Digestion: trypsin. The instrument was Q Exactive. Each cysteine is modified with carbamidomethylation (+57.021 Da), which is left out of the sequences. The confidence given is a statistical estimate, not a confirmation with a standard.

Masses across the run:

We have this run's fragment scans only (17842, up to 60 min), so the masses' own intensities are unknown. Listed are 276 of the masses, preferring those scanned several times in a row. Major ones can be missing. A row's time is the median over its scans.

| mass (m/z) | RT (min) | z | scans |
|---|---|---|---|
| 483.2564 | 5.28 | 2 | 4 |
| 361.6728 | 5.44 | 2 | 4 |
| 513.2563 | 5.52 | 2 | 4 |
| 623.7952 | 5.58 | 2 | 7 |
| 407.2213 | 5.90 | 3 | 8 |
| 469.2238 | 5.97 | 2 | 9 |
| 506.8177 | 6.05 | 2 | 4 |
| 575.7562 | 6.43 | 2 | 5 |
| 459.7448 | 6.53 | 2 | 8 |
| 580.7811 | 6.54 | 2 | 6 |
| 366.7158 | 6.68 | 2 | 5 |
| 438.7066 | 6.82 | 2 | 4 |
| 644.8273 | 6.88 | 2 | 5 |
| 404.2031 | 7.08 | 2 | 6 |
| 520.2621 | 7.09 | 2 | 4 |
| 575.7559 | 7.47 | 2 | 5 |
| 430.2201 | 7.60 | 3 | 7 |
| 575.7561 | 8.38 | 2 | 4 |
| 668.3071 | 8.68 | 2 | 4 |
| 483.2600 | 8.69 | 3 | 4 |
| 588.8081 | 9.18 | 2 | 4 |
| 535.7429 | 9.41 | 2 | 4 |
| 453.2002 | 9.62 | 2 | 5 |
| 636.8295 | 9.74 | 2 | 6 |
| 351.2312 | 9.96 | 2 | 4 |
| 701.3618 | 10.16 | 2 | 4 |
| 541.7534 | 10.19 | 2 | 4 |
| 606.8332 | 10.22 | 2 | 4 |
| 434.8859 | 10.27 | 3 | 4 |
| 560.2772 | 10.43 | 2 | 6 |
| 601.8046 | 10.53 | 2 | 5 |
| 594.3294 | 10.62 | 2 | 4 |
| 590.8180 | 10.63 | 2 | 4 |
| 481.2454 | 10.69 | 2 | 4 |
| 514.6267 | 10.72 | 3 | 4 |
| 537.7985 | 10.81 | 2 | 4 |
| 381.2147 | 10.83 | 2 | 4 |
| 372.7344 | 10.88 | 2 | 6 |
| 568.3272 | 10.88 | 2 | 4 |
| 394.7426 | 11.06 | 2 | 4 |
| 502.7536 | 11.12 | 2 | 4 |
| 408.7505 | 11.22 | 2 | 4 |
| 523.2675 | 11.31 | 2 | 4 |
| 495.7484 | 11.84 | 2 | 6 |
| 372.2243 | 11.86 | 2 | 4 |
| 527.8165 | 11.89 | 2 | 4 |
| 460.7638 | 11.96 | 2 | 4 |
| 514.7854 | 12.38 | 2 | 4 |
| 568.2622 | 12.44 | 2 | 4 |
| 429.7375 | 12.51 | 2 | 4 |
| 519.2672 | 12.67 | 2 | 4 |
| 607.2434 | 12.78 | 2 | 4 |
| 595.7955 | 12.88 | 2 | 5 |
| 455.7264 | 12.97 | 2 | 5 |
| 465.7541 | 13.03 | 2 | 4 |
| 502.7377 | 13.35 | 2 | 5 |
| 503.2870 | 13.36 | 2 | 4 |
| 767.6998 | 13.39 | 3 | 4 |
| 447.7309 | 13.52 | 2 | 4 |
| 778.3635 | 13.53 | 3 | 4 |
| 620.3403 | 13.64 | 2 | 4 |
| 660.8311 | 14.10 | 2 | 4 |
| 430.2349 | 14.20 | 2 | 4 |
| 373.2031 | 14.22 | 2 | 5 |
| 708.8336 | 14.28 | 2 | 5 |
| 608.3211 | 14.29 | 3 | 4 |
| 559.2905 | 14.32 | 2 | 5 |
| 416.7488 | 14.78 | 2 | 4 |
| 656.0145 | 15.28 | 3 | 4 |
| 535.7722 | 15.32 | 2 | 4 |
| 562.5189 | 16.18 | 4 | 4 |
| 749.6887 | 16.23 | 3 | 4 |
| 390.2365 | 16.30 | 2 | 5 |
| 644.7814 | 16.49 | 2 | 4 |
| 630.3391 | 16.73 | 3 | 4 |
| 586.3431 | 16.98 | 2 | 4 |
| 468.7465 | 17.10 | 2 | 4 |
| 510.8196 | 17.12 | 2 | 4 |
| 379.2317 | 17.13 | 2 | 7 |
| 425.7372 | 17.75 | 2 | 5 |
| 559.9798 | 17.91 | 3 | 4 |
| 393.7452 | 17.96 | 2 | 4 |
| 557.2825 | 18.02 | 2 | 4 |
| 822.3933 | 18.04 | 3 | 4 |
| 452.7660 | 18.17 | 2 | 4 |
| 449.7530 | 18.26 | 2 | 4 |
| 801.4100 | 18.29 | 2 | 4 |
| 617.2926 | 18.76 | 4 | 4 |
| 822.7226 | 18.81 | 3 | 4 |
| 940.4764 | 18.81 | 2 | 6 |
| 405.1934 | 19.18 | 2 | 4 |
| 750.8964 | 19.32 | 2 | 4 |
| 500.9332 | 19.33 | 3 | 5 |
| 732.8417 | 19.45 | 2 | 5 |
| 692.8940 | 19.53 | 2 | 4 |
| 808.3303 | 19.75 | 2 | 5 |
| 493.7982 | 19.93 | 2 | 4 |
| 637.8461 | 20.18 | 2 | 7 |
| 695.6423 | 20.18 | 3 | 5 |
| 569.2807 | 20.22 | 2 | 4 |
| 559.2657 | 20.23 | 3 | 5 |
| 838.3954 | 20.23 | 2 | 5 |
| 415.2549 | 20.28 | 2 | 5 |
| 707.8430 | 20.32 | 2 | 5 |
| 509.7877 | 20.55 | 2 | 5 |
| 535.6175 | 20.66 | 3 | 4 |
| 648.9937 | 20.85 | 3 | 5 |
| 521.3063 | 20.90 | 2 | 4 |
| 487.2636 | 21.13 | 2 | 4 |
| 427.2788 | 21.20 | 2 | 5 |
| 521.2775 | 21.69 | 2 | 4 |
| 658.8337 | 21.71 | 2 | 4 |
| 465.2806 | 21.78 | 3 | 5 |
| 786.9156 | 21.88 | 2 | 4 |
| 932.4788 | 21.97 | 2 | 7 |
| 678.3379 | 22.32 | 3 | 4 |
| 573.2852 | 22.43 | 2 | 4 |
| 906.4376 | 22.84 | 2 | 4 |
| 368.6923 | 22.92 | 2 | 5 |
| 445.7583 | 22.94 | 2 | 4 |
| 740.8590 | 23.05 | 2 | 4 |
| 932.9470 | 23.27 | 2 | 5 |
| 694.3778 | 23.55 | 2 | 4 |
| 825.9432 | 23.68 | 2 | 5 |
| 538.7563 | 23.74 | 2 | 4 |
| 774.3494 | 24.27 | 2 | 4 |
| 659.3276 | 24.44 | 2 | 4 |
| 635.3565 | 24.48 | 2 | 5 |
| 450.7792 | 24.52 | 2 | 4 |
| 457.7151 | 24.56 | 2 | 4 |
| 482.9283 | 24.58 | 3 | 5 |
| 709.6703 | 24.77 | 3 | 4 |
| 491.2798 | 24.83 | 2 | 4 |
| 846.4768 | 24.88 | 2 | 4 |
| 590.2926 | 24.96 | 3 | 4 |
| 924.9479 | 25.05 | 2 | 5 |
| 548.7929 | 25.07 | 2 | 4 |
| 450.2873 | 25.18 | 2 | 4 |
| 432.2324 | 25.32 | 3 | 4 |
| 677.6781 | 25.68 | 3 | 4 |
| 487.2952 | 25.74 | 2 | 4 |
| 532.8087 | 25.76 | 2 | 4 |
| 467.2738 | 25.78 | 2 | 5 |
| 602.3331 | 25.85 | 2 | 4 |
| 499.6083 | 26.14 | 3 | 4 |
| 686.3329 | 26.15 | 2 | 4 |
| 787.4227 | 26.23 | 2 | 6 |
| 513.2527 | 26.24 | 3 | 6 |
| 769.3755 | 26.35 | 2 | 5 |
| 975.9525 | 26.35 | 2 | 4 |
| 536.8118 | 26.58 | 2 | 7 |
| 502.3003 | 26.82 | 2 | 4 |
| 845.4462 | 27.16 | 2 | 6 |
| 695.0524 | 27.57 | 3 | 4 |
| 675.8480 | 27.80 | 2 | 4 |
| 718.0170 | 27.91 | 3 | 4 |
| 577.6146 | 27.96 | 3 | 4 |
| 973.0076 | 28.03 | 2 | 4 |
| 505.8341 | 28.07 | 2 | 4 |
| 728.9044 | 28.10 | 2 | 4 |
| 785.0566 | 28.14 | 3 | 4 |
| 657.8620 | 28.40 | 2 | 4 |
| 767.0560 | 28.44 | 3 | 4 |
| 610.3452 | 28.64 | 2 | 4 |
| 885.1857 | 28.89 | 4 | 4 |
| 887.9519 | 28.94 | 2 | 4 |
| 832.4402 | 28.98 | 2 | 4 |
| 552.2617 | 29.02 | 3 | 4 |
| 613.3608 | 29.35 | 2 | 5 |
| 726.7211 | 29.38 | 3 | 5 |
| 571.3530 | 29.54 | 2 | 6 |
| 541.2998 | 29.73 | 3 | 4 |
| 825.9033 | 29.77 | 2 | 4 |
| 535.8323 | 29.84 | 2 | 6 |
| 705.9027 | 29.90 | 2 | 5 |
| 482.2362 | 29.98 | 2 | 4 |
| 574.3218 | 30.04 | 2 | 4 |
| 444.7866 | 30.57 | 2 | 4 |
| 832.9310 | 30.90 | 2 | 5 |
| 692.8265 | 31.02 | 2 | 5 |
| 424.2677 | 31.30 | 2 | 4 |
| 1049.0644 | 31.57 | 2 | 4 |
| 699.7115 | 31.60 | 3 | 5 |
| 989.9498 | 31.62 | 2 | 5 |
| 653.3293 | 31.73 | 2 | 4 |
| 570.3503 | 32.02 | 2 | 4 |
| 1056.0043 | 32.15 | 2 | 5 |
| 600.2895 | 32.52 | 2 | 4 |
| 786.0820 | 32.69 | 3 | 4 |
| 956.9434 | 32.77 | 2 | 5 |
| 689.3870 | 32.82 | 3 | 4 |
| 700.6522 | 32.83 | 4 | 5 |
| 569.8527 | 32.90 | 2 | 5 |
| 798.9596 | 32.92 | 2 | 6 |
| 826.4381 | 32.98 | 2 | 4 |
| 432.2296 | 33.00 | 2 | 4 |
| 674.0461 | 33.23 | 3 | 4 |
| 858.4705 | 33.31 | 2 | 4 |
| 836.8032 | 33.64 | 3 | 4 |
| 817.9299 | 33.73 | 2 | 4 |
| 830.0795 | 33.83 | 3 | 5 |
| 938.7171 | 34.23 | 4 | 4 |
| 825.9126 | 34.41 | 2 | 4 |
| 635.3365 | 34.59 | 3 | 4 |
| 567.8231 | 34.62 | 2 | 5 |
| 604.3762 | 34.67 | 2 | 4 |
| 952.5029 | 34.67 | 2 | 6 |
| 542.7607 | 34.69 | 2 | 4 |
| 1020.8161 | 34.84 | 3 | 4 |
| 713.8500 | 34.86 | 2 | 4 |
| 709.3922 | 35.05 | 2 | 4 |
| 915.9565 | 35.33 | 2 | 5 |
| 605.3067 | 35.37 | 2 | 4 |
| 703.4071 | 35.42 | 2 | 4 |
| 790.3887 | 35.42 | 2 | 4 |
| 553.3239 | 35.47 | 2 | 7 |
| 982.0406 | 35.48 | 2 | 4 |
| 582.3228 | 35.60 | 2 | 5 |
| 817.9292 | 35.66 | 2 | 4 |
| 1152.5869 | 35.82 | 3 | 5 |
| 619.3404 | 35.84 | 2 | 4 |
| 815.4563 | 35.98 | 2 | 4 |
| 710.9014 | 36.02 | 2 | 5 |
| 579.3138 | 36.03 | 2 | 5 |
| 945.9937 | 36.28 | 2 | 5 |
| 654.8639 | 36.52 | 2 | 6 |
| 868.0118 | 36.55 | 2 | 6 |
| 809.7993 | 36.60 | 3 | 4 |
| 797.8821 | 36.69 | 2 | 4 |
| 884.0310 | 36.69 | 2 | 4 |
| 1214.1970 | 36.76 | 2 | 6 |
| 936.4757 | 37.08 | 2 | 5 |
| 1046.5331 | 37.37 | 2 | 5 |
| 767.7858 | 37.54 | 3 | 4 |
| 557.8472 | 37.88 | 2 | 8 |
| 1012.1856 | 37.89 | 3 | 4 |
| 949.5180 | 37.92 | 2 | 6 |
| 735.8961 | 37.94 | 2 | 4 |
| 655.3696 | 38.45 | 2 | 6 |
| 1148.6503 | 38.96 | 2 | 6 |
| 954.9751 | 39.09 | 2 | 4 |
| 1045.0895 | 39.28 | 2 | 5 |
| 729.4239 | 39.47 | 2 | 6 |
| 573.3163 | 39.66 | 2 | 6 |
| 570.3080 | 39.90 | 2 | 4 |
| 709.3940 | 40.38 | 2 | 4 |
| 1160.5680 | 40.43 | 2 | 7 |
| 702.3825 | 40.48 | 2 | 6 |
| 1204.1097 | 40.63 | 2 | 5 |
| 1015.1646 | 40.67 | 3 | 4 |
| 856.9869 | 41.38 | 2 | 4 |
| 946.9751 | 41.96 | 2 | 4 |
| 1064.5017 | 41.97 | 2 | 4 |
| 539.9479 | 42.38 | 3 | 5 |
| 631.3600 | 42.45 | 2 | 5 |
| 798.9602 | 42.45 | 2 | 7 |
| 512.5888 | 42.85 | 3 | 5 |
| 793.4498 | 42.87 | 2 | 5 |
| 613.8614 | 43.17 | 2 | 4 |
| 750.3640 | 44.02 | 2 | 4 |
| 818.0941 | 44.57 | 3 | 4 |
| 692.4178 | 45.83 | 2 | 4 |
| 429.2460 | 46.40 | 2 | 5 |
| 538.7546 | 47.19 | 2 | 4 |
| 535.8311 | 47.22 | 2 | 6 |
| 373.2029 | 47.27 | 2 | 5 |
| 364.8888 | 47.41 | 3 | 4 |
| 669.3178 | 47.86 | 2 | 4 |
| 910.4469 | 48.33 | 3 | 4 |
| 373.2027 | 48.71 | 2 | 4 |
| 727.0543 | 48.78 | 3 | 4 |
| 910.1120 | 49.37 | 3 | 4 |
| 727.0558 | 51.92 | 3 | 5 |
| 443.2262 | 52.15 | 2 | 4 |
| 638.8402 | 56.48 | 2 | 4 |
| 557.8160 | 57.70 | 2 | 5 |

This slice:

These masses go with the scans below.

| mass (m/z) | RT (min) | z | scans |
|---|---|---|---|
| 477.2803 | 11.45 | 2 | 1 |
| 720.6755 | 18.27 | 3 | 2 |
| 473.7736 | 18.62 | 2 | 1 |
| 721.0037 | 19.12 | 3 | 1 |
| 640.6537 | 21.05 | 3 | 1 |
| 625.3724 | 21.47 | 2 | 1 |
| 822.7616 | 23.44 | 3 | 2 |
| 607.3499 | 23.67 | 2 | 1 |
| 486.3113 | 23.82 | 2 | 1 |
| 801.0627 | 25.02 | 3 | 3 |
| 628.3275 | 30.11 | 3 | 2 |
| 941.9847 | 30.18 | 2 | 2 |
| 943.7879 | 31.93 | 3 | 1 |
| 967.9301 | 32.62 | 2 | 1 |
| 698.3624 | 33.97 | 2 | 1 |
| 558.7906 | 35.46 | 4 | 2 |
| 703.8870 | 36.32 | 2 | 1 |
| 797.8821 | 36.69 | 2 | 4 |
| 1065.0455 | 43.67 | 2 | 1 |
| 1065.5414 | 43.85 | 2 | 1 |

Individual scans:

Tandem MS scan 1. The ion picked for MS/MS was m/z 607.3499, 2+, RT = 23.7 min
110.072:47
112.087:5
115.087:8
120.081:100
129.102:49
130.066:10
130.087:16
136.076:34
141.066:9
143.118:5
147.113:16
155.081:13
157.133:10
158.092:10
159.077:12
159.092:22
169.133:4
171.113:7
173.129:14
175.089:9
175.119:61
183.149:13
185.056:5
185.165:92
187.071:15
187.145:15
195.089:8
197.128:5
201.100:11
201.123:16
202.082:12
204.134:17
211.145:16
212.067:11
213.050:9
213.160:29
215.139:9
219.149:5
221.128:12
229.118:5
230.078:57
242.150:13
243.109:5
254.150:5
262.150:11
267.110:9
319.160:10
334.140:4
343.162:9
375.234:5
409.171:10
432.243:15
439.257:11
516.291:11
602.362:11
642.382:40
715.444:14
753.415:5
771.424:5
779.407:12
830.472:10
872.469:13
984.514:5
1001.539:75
Best candidate: VIGNDLNLISR (high, 99%)
Explained peaks: 112.09: immonium R-NH3; 158.09: y1-NH3+; 175.12: y1+; 185.17: a2+; 213.16: b2+; 262.15: y2+; 343.16: int(NDL); 375.23: y3+; 602.36: y5+; 715.44: y6+; 830.47: y7+; 984.51: y9-NH3+; 1001.54: y9+

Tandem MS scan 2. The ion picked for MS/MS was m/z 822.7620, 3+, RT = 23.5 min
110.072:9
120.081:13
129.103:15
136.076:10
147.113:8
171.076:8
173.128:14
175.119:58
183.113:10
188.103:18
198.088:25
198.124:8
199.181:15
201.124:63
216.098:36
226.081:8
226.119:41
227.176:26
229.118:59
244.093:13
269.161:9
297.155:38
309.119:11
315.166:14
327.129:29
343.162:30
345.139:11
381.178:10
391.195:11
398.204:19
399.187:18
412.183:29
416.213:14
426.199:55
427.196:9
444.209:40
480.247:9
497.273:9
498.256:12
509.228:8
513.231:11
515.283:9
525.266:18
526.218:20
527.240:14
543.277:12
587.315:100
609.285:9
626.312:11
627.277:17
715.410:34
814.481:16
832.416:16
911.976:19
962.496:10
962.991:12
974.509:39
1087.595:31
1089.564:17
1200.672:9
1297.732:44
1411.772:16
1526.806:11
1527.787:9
Best candidate: VENTVTPQADNPILCVKPVTDR (high, 99%)
Explained peaks: 175.12: y1+; 188.10: int(NT-CO); 198.09: int(NT-H2O); 198.12: int(PQ-CO); 199.18: int(IL-CO); 201.12: a2+; 216.10: int(NT); 226.08: int(EN-H2O); 226.12: int(PQ); 227.18: int(IL); 229.12: b2+; 244.09: int(EN); 297.16: int(PQA); 315.17: a3+; 327.13: int(DNP); 343.16: b3+; 345.14: int(ENT); 391.20: y3+; 398.20: int(TPQA); 412.18: int(PQAD); 416.21: a4+; 426.20: b4-H2O+; 444.21: b4+; 515.28: a5+; 525.27: b5-H2O+; 543.28: b5+; 587.32: y5+; 626.31: b6-H2O+; 715.41: y6+; 814.48: y7+; 911.98: y16++; 962.50: y17++; 962.99: y17++ iso1; 974.51: y8+; 1087.60: y9+; 1200.67: y10+; 1297.73: y11+; 1411.77: y12+; 1526.81: y13+

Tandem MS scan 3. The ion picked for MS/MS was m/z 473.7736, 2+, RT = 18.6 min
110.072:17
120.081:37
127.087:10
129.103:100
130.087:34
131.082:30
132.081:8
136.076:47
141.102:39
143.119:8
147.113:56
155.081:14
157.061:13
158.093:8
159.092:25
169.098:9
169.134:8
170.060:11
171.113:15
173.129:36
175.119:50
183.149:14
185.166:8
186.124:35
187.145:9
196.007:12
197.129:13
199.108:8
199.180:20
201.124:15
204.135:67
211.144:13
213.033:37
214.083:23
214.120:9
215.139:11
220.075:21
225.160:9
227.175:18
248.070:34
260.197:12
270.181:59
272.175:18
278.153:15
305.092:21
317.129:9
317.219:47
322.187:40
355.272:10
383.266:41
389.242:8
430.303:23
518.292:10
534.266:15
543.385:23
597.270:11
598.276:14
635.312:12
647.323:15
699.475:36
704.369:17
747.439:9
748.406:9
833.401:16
Best candidate: SCGVILIGK (high, 99%)
Explained peaks: 129.10: y1-H2O+; 130.09: y1-NH3+; 147.11: y1+; 186.12: y2-H2O+; 204.14: y2+; 220.08: a2+; 248.07: b2+; 270.18: int(GVI); 305.09: b3+; 317.13: int(CGV); 317.22: y3+; 383.27: int(GVIL); 430.30: y4+; 543.39: y5+; 699.48: y7+

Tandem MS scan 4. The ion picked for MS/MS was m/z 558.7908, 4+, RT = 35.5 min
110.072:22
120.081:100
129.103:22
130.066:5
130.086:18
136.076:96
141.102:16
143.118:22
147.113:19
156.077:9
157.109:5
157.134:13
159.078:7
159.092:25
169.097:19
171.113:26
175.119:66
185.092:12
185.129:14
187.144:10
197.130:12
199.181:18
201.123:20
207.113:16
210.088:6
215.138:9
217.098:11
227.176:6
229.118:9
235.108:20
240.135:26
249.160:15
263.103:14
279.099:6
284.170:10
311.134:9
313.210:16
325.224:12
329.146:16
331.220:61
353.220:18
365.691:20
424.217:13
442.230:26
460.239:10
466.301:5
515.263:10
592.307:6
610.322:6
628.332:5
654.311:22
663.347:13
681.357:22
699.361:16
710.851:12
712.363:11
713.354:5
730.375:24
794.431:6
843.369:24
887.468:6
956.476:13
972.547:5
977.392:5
Best candidate: IGSTTPAALLYDALDHFDRR (high, 99%)
Explained peaks: 110.07: immonium H; 120.08: immonium F; 136.08: immonium Y; 141.10: int(PA-CO); 143.12: a2+; 157.11: y1-H2O+; 157.13: int(AL-CO); 169.10: int(PA); 171.11: b2+; 175.12: y1+; 185.13: int(AL); 199.18: int(LL-CO); 201.12: int(LD-CO); 227.18: int(LL); 229.12: int(LD); 235.11: int(FD-CO); 240.14: b3-H2O+; 263.10: int(FD); 279.10: int(YD); 313.21: y2-H2O+; 331.22: y2+; 353.22: int(PAAL); 365.69: y5++; 442.23: b5-H2O+; 460.24: b5+; 466.30: int(PAALL); 515.26: y8++; 610.32: b7-H2O+; 628.33: b7+; 654.31: y10++; 681.36: b8-H2O+; 699.36: b8+; 710.85: y11++; 712.36: y5-H2O+; 713.35: y5-NH3+; 730.38: y5+

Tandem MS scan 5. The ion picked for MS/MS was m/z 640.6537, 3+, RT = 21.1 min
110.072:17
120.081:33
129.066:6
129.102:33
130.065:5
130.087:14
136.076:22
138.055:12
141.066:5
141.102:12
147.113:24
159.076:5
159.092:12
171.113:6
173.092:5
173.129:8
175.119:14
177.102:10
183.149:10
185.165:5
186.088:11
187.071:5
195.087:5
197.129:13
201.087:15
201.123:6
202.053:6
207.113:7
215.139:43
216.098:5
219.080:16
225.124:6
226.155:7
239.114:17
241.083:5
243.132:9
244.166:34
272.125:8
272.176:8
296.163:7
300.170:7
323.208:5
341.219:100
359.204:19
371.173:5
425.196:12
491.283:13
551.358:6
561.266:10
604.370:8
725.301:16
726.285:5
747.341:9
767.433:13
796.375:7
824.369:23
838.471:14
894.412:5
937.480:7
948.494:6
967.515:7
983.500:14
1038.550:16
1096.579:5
Best candidate: THWQDGVLGTNCPIPPK (high, 99%)
Explained peaks: 110.07: immonium H; 129.10: y1-H2O+; 130.09: y1-NH3+; 147.11: y1+; 159.09: immonium W; 171.11: y3++; 226.16: y2-H2O+; 239.11: b2+; 244.17: y2+; 272.13: int(DGV); 323.21: y3-H2O+; 341.22: y3+; 371.17: int(CPI); 425.20: b3+; 551.36: y5+; 725.30: b6+; 796.38: a7+; 824.37: b7+; 983.50: y9+; 1096.58: y10+

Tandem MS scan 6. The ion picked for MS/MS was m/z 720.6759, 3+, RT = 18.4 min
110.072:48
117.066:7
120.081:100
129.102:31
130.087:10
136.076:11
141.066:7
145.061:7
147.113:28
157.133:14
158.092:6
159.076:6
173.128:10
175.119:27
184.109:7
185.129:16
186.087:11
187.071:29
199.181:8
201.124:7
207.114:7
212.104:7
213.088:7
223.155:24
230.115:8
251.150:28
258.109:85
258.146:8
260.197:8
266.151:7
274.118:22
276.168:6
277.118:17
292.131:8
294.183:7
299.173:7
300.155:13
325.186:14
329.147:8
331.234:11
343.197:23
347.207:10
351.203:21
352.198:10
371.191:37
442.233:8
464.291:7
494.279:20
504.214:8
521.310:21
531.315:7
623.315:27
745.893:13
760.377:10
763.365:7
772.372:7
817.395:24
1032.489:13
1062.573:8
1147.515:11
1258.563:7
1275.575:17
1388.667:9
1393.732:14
Best candidate: GSFETIHIQDSQGHEFATR (high, 99%)
Explained peaks: 110.07: immonium H; 117.07: a2+; 120.08: immonium F; 145.06: b2+; 158.09: y1-NH3+; 175.12: y1+; 274.12: b3-H2O+; 276.17: y2+; 292.13: b3+; 347.21: y3+; 352.20: int(TIH); 494.28: y4+; 504.21: b5-H2O+; 623.32: y5+; 760.38: y6+; 763.37: y13++; 772.37: b7+; 817.40: y7+; 1032.49: y9+; 1147.52: y10+; 1258.56: y11-NH3+; 1275.58: y11+; 1388.67: y12+

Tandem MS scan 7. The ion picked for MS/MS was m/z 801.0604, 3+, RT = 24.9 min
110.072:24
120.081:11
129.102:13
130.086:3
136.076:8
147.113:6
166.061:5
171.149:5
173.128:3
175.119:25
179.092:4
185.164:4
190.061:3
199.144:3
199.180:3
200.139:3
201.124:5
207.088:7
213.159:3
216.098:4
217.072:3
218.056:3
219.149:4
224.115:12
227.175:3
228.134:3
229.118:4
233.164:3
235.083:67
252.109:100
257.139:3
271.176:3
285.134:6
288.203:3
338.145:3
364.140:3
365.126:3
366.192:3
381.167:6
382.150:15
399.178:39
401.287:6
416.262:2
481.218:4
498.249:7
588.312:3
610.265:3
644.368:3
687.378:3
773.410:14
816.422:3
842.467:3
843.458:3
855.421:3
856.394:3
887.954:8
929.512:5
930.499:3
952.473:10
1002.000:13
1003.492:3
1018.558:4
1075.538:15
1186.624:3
Best candidate: NHFVEGGDAGNRENFINELIR (high, 99%)
Explained peaks: 110.07: immonium H; 120.08: immonium F; 175.12: y1+; 199.18: int(LI-CO); 200.14: int(IN-CO); 201.12: int(VE-CO); 224.12: a2+; 227.18: int(LI); 228.13: int(IN); 229.12: int(VE); 235.08: b2-NH3+; 252.11: b2+; 257.14: int(HF-CO); 271.18: y2-NH3+; 285.13: int(HF); 288.20: y2+; 381.17: b3-H2O+; 382.15: b3-NH3+; 399.18: b3+; 401.29: y3+; 481.22: b4-NH3+; 498.25: b4+; 610.27: b5-NH3+; 644.37: y5+; 773.41: y13++; 887.95: y16++; 952.47: y17++; 1002.00: y18++; 1075.54: y19++

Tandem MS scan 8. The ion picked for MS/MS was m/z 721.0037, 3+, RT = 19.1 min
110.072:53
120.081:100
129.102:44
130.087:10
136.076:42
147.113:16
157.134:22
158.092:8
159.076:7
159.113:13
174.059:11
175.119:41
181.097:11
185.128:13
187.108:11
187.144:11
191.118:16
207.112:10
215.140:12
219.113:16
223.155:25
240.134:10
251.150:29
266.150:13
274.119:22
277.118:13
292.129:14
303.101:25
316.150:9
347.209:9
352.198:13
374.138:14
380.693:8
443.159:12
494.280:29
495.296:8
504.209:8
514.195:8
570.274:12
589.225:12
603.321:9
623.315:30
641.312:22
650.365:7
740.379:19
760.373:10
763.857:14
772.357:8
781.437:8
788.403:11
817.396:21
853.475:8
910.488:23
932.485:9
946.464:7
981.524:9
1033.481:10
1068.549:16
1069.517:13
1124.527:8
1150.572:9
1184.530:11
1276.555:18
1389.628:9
Relative to scan 6, the neutral mass is about 0.98 Da heavier. The peaks in common include scan 6's b3+, b7+, y1+, y3+, y4+, y5+, y6+ and y7+. Shifted by that mass, divided by the ion's charge: that scan's y9+ to 1033.48, y11+ to 1276.56, y12+ to 1389.63, y13++ to 763.86.
Best candidate: GSFETIHIQDSQ[Deamidated]GHEFATR (medium, 80%); or GSFETIHIQ[Deamidated]DSQGHEFATR (very low, 15%)
Explained peaks for the first candidate: 110.07: immonium H; 120.08: immonium F; 158.09: y1-NH3+; 175.12: y1+; 274.12: b3-H2O+; 292.13: b3+; 347.21: y3+; 352.20: int(TIH); 380.69: y6++; 494.28: y4+; 504.21: b5-H2O+; 623.32: y5+; 760.37: y6+; 763.86: y13++; 772.36: b7+; 817.40: y7+; 1033.48: y9+; 1276.56: y11+; 1389.63: y12+

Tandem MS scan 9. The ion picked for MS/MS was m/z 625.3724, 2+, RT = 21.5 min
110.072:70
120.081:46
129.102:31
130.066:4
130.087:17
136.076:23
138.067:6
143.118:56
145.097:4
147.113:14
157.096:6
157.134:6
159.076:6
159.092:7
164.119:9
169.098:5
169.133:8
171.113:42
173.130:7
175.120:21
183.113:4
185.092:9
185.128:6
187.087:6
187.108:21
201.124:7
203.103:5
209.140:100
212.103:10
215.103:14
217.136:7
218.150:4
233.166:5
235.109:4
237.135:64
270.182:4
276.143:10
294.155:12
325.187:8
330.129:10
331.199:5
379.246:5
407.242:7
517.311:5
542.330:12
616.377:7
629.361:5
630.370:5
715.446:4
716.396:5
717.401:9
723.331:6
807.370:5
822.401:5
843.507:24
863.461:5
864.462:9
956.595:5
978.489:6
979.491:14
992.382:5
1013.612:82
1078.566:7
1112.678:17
Best candidate: HVGIGAVVGAITR (high, 99%)
Explained peaks: 110.07: immonium H; 129.10: int(VG-CO); 157.10: int(VG); 157.13: int(AI-CO); 175.12: y1+; 185.13: int(AI); 209.14: a2+; 237.14: b2+; 276.14: b3-H2O+; 294.16: b3+; 379.25: a4+; 407.24: b4+; 517.31: y5+; 616.38: y6+; 715.45: y7+; 843.51: y9+; 956.60: y10+; 1013.61: y11+; 1112.68: y12+
Probably mixed in: AVVDFSSPNIAK, 2+, precursor 624.34. Ions: 147.11: y1+; 171.11: b2+; 218.15: y2+; 270.18: b3+; 542.33: y5+; 629.36: y6+; 716.40: y7+; 863.46: y8+; 978.49: y9+

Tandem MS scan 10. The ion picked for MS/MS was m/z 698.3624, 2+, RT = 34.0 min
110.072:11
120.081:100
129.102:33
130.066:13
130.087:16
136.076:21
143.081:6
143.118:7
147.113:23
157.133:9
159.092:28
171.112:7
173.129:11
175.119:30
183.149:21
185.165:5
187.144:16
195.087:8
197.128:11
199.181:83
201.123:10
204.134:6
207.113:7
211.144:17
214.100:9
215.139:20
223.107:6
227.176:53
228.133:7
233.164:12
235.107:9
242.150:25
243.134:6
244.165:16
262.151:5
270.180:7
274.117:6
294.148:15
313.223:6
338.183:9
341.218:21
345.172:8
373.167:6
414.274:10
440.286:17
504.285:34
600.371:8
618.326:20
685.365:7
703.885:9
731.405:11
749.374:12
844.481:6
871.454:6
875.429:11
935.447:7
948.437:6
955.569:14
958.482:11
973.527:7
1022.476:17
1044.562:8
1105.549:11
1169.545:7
Best candidate: ILFSWMNPLM[Oxidation]K (high, 99%)
Explained peaks: 120.08: immonium F; 129.10: y1-H2O+; 130.09: y1-NH3+; 147.11: y1+; 159.09: immonium W; 183.15: int(PL-CO); 199.18: a2+; 207.11: int(FS-CO); 211.14: int(PL); 227.18: b2+; 235.11: int(FS); 274.12: int(SW); 294.15: y2+; 440.29: y4-CH4SO+; 504.29: y4+; 618.33: y5+; 685.37: y6-CH4SO+; 749.37: y6+; 871.45: y7-CH4SO+; 935.45: y7+; 958.48: y8-CH4SO+; 1022.48: y8+; 1105.55: y9-CH4SO+; 1169.55: y9+

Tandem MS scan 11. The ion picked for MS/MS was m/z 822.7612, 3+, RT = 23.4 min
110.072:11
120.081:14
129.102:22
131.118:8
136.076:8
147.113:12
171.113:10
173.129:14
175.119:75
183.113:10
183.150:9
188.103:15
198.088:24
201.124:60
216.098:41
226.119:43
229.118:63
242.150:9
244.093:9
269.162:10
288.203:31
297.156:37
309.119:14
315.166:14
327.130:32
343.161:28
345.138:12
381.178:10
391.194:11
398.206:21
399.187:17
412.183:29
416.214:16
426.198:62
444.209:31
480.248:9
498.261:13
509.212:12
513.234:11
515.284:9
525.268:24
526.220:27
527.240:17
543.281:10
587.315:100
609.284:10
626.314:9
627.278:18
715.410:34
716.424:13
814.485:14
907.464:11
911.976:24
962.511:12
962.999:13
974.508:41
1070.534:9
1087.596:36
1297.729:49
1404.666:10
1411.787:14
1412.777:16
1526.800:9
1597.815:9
The same precursor as scan 2 and at about the same time. The peaks in common include that scan's y6+, y7+, y8+, y9+, y11+, y13+, y16++ and y17++.
Best candidate: VENTVTPQADNPILCVKPVTDR (high, 99%)
Explained peaks: 175.12: y1+; 188.10: int(NT-CO); 198.09: int(NT-H2O); 201.12: a2+; 216.10: int(NT); 226.12: int(PQ); 229.12: b2+; 244.09: int(EN); 297.16: int(PQA); 315.17: a3+; 327.13: int(DNP); 343.16: b3+; 345.14: int(ENT); 391.19: y3+; 398.21: int(TPQA); 412.18: int(PQAD); 416.21: a4+; 426.20: b4-H2O+; 444.21: b4+; 515.28: a5+; 525.27: b5-H2O+; 543.28: b5+; 587.32: y5+; 626.31: b6-H2O+; 715.41: y6+; 814.49: y7+; 911.98: y16++; 962.51: y17++; 974.51: y8+; 1087.60: y9+; 1297.73: y11+; 1526.80: y13+

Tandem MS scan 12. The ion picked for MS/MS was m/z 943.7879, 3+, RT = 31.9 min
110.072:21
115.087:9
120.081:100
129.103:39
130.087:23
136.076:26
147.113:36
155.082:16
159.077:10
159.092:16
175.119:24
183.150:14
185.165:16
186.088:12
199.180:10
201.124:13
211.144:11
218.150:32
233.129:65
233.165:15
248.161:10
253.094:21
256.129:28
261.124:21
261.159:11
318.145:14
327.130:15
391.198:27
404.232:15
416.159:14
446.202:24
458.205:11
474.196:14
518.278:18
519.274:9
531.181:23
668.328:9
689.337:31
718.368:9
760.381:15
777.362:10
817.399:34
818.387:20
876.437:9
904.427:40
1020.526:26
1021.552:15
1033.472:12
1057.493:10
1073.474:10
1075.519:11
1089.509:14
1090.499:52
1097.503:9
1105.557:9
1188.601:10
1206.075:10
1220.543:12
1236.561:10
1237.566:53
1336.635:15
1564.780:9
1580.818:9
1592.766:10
Best candidate: TGPYGQIFRPDNFVFGQ[Deamidated]SGAGNNWAK (high, 98%)
Explained peaks: 120.08: immonium F; 129.10: y1-H2O+; 130.09: y1-NH3+; 136.08: immonium Y; 147.11: y1+; 155.08: int(GP); 159.08: b2+; 159.09: immonium W; 186.09: int(GQ); 201.12: y2-NH3+; 218.15: y2+; 233.13: int(PY-CO); 233.17: int(IF-CO); 256.13: b3+; 261.12: int(PY); 261.16: int(IF); 318.15: int(GPY); 327.13: int(PDN); 404.23: y3+; 446.20: int(PYGQ); 458.21: b5-H2O+; 518.28: y4+; 689.34: y6+; 760.38: y7+; 817.40: y8+; 904.43: y9+; 1020.53: b9+; 1033.47: y10+; 1073.47: y11-NH3+; 1090.50: y11+; 1206.08: y22++; 1220.54: y12-NH3+; 1237.57: y12+; 1336.64: y13+; 1592.77: b14+

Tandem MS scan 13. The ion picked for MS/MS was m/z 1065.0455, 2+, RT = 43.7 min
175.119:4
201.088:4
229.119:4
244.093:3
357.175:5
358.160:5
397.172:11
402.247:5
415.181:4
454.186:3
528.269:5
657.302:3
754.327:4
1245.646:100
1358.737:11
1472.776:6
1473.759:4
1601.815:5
Best candidate: EAVDLENIPIEEVFENLR (fairly high, 90%)
Explained peaks: 175.12: y1+; 201.09: b2+; 229.12: int(DL); 244.09: int(EN); 357.18: int(LEN); 358.16: int(DLE); 397.17: b4-H2O+; 402.25: y3+; 415.18: b4+; 528.27: b5+; 657.30: b6+; 754.33: b7-NH3+; 1245.65: y10+; 1358.74: y11+; 1472.78: y12+; 1601.82: y13+

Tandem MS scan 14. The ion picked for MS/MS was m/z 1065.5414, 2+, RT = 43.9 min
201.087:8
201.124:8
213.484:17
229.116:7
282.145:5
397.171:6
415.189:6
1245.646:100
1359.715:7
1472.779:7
Best candidate: EAVDLENIPIEEVFENLR with an M+1 precursor (low, 60%)
Explained peaks: 201.09: b2+; 201.12: int(DL-CO); 229.12: int(DL); 282.15: b3-H2O+; 397.17: b4-H2O+; 415.19: b4+; 1245.65: y10+; 1472.78: y12+

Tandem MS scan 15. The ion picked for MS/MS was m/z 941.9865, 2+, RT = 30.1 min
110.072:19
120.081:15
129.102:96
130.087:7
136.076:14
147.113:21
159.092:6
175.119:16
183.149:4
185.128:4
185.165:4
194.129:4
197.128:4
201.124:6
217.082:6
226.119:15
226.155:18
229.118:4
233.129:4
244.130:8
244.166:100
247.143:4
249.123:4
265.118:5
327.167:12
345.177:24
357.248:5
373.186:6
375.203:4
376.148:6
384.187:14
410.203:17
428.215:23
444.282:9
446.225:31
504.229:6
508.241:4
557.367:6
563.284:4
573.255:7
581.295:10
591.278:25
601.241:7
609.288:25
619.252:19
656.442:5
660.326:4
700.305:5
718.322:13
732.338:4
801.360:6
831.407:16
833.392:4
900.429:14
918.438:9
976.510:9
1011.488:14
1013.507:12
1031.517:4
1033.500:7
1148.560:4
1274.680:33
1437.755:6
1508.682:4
Best candidate: TDKTYPAGFMDVISIPK (high, 99%)
Explained peaks: 120.08: immonium F; 129.10: y1-H2O+; 130.09: y1-NH3+; 136.08: immonium Y; 147.11: y1+; 201.12: int(IS); 217.08: b2+; 226.12: int(PAG); 226.16: y2-H2O+; 244.13: int(DK); 244.17: y2+; 265.12: int(TY); 327.17: b3-H2O+; 345.18: b3+; 357.25: y3+; 373.19: int(PAGF); 428.22: b4-H2O+; 444.28: y4+; 446.23: b4+; 504.23: int(PAGFM); 508.24: int(DKTY); 557.37: y5+; 581.30: a5+; 591.28: b5-H2O+; 609.29: b5+; 619.25: int(PAGFMD); 1274.68: y12+; 1437.76: y13+

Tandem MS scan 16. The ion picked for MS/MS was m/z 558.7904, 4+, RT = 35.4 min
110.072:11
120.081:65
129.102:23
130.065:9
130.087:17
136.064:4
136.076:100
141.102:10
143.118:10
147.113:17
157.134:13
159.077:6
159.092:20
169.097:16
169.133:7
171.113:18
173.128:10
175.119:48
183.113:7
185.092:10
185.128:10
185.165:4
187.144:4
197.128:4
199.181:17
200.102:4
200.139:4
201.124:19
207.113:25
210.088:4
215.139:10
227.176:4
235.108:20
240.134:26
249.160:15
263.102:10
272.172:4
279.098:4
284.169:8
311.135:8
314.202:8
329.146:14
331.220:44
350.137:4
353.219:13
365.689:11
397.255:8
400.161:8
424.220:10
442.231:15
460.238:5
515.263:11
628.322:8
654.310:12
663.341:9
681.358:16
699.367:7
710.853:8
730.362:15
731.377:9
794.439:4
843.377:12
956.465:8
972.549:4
Same precursor as scan 4 and at about the same time. Recurring here: scan 4's b7+, b8+, y1+, y2+, y5++, y8++, y10++ and y11++.
Best candidate: IGSTTPAALLYDALDHFDRR (high, 99%)
Explained peaks: 110.07: immonium H; 120.08: immonium F; 136.08: immonium Y; 141.10: int(PA-CO); 143.12: a2+; 157.13: int(AL-CO); 169.10: int(PA); 171.11: b2+; 175.12: y1+; 185.13: int(AL); 199.18: int(LL-CO); 227.18: int(LL); 235.11: int(FD-CO); 240.13: b3-H2O+; 263.10: int(FD); 279.10: int(YD); 331.22: y2+; 350.14: int(YDA); 353.22: int(PAAL); 365.69: y5++; 400.16: int(DHF); 442.23: b5-H2O+; 460.24: b5+; 515.26: y8++; 628.32: b7+; 654.31: y10++; 681.36: b8-H2O+; 699.37: b8+; 710.85: y11++; 794.44: b9-H2O+

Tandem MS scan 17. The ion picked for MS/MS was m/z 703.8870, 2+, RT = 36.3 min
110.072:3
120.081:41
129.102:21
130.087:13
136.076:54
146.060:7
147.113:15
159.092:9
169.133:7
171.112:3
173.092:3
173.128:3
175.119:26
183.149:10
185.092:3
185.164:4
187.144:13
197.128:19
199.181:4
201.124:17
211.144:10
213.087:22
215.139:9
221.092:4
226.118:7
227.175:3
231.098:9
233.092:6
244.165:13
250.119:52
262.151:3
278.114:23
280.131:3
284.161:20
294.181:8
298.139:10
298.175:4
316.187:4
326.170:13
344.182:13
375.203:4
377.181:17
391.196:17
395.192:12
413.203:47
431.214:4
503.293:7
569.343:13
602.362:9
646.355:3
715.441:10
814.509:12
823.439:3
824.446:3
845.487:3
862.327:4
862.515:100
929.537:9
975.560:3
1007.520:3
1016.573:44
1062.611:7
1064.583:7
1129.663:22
Best candidate: NYISDVIVQLSR (high, 99%)
Explained peaks: 136.08: immonium Y; 175.12: y1+; 250.12: a2+; 262.15: y2+; 278.11: b2+; 391.20: b3+; 503.29: y4+; 602.36: y5+; 715.44: y6+; 814.51: y7+; 929.54: y8+; 1016.57: y9+; 1129.66: y10+

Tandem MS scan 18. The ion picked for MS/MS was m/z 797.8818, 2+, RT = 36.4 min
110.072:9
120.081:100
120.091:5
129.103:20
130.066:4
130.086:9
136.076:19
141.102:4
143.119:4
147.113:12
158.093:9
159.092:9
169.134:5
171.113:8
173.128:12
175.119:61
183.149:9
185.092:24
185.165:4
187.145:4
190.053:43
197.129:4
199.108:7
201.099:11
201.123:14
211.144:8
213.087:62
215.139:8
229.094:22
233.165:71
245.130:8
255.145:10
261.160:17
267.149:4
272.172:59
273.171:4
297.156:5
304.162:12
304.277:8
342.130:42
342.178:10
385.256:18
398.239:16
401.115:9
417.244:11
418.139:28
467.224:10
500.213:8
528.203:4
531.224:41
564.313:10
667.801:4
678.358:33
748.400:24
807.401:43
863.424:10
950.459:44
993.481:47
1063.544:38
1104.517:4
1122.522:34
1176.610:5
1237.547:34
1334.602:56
Best candidate: IFPDEWENFLER (high, 99%)
Explained peaks: 120.08: immonium F; 158.09: y1-NH3+; 159.09: immonium W; 175.12: y1+; 185.09: int(PD-CO); 213.09: int(PD); 233.17: a2+; 245.13: int(FP); 261.16: b2+; 304.16: y2+; 342.13: int(PDE); 417.24: y3+; 564.31: y4+; 667.80: y10++; 678.36: y5+; 807.40: y6+; 993.48: y7+; 1104.52: y8-H2O+; 1122.52: y8+; 1237.55: y9+; 1334.60: y10+

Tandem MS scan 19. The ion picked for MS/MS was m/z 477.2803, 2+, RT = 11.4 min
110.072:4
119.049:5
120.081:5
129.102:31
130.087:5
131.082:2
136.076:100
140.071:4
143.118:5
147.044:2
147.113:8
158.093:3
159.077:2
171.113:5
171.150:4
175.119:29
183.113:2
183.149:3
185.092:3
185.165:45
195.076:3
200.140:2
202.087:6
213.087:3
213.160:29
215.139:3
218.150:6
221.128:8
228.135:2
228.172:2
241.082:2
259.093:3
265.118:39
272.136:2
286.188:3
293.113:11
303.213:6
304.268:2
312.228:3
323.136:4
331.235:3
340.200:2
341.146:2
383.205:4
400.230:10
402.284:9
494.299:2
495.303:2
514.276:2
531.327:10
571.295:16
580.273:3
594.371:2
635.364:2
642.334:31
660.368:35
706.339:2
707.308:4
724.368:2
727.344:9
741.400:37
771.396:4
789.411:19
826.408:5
Best candidate: LVVAGNPAGR (high, 99%)
Explained peaks: 158.09: y1-NH3+; 175.12: y1+; 185.17: a2+; 213.16: b2+; 228.14: int(VAG); 312.23: b3+; 383.21: y4-NH3+; 400.23: y4+; 514.28: y5+; 571.30: y6+; 642.33: y7+; 724.37: y8-NH3+; 741.40: y8+

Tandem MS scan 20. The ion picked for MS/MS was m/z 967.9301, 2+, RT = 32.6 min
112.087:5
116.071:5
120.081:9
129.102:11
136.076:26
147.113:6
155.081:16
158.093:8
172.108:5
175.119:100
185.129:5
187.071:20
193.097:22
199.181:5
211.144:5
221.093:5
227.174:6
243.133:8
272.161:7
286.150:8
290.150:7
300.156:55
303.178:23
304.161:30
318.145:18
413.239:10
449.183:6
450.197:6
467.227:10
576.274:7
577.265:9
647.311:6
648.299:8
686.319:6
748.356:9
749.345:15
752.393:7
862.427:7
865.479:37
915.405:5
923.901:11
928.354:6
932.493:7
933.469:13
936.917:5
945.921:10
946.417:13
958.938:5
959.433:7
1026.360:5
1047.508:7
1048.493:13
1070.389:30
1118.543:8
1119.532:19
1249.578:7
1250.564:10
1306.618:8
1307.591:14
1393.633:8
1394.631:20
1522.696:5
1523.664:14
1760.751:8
Best candidate: GYPGYMYTDLATIYER plus a sodium ion in place of a proton (+21.982 Da), site not determined (low, 40%)
Explained peaks: 112.09: immonium R-NH3; 136.08: immonium Y; 155.08: int(PG); 158.09: y1-NH3+; 175.12: y1+; 185.13: int(LA); 193.10: a2+; 221.09: b2+; 286.15: y2-H2O+; 290.15: a3+; 304.16: y2+; 318.15: b3+; 449.18: int(PGYM); 450.20: y3-NH3+; 467.23: y3+; 752.39: y6+; 865.48: y7+; 958.94: p-H2O++; 959.43: p-H2O++ iso1; 1070.39: b9+; 1249.58: y10-NH3+; 1760.75: b15+

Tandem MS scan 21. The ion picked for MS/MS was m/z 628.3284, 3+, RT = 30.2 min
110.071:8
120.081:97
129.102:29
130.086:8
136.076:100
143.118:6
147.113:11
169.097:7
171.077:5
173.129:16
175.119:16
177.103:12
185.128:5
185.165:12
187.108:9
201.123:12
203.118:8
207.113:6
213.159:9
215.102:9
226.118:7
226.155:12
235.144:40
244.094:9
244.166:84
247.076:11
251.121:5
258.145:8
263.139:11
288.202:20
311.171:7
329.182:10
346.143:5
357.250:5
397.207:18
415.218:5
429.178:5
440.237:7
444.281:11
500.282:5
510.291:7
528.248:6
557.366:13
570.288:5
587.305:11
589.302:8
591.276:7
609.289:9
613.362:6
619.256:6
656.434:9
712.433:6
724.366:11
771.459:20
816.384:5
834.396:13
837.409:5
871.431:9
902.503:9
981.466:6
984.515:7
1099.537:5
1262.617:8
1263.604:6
The same neutral mass as scan 15, at another charge and at about the same time. Shared peaks include that scan's b5+, y1+, y2+, y3+, y4+ and y5+.
Best candidate: TDKTYPAGFMDVISIPK (high, 99%)
Explained peaks: 120.08: immonium F; 129.10: y1-H2O+; 130.09: y1-NH3+; 136.08: immonium Y; 147.11: y1+; 169.10: int(PA); 173.13: int(IS-CO); 185.17: int(VI-CO); 201.12: int(IS); 213.16: int(VI); 215.10: b4-NH3++; 226.12: int(PAG); 226.16: y2-H2O+; 244.17: y2+; 247.08: int(MD); 346.14: int(MDV); 357.25: y3+; 415.22: int(DVIS); 444.28: y4+; 557.37: y5+; 591.28: b5-H2O+; 609.29: b5+; 619.26: int(PAGFMD); 656.43: y6+; 771.46: y7+; 816.38: b8-H2O+; 834.40: b8+; 902.50: y8+; 981.47: b9+

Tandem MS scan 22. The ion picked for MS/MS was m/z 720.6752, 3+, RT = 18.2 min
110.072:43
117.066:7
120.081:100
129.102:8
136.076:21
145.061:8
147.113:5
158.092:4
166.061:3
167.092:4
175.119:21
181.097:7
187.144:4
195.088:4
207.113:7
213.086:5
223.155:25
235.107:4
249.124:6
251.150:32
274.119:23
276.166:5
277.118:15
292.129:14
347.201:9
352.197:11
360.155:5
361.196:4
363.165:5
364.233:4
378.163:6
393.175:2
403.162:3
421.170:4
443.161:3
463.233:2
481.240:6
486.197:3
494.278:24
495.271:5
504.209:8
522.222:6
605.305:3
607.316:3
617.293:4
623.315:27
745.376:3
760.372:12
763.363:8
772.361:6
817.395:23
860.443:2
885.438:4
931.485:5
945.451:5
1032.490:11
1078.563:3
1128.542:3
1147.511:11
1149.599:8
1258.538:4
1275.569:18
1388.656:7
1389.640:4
The same precursor as scan 6 and at about the same time. The peaks in common include scan 6's y5+, y6+, y7+, y9+, y10+, y11+, y12+ and y13++.
Best candidate: GSFETIHIQDSQGHEFATR (high, 99%)
Explained peaks: 110.07: immonium H; 117.07: a2+; 120.08: immonium F; 145.06: b2+; 158.09: y1-NH3+; 167.09: int(GH-CO); 175.12: y1+; 195.09: int(GH); 207.11: int(SF-CO); 223.16: int(IH-CO); 235.11: int(SF); 249.12: int(FE-CO); 251.15: int(IH); 274.12: b3-H2O+; 276.17: y2+; 277.12: int(FE); 292.13: b3+; 347.20: y3+; 352.20: int(TIH); 360.16: int(FET-H2O); 364.23: int(IHI); 378.16: int(FET); 393.18: a4+; 403.16: b4-H2O+; 421.17: b4+; 481.24: int(ETIH); 494.28: y4+; 504.21: b5-H2O+; 522.22: b5+; 605.31: y5-H2O+; 617.29: b6-H2O+; 623.32: y5+; 760.37: y6+; 763.36: y13++; 772.36: b7+; 817.40: y7+; 885.44: b8+; 945.45: y8+; 1032.49: y9+; 1128.54: b10+; 1147.51: y10+; 1258.54: y11-NH3+; 1275.57: y11+; 1388.66: y12+

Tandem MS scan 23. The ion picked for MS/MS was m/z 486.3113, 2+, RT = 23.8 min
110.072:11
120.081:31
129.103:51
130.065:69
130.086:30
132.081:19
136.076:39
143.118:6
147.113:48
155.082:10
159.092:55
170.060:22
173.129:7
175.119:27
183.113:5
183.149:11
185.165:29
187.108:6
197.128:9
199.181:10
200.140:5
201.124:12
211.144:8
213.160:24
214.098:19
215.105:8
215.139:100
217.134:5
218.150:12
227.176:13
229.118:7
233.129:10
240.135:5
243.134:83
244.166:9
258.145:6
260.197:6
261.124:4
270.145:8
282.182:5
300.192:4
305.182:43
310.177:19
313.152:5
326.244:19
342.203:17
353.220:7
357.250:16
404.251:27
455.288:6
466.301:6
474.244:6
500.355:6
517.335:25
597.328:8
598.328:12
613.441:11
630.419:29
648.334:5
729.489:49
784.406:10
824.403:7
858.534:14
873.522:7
Best candidate: LEVLLVSAK (high, 99%)
Explained peaks: 129.10: y1-H2O+; 130.09: y1-NH3+; 147.11: y1+; 185.17: int(VL-CO); 187.11: int(VS); 199.18: int(LL-CO); 200.14: y2-H2O+; 201.12: y2-NH3+; 213.16: int(VL); 215.14: a2+; 218.15: y2+; 227.18: int(LL); 229.12: int(EV); 240.14: int(VSA-H2O); 243.13: b2+; 258.15: int(VSA); 282.18: int(LVS-H2O); 300.19: int(LVS); 305.18: y3+; 326.24: int(VLL); 342.20: b3+; 404.25: y4+; 455.29: b4+; 517.34: y5+; 630.42: y6+; 729.49: y7+; 858.53: y8+

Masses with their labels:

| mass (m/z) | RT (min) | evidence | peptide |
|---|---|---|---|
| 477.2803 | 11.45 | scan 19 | LVVAGNPAGR |
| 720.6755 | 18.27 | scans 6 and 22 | GSFETIHIQDSQGHEFATR |
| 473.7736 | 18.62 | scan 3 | SCGVILIGK |
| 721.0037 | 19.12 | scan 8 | GSFETIHIQDSQ[Deamidated]GHEFATR (site uncertain) |
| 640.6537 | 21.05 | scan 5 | THWQDGVLGTNCPIPPK |
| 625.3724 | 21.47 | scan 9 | HVGIGAVVGAITR |
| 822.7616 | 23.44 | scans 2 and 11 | VENTVTPQADNPILCVKPVTDR |
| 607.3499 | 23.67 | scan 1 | VIGNDLNLISR |
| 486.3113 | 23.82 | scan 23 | LEVLLVSAK |
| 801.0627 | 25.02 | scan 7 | NHFVEGGDAGNRENFINELIR |
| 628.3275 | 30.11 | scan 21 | TDKTYPAGFMDVISIPK |
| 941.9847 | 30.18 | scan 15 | TDKTYPAGFMDVISIPK |
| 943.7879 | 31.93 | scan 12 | TGPYGQIFRPDNFVFGQ[Deamidated]SGAGNNWAK |
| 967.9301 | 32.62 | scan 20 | GYPGYMYTDLATIYER with a sodium ion in place of a proton (+21.982 Da) (unlocalised) (only a guess) |
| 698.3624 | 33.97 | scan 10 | ILFSWMNPLM[Oxidation]K |
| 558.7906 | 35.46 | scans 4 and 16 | IGSTTPAALLYDALDHFDRR |
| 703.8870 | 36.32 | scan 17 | NYISDVIVQLSR |
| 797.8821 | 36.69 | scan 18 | IFPDEWENFLER |
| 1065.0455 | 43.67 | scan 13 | EAVDLENIPIEEVFENLR |
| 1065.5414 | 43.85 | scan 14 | EAVDLENIPIEEVFENLR with an M+1 precursor (uncertain) |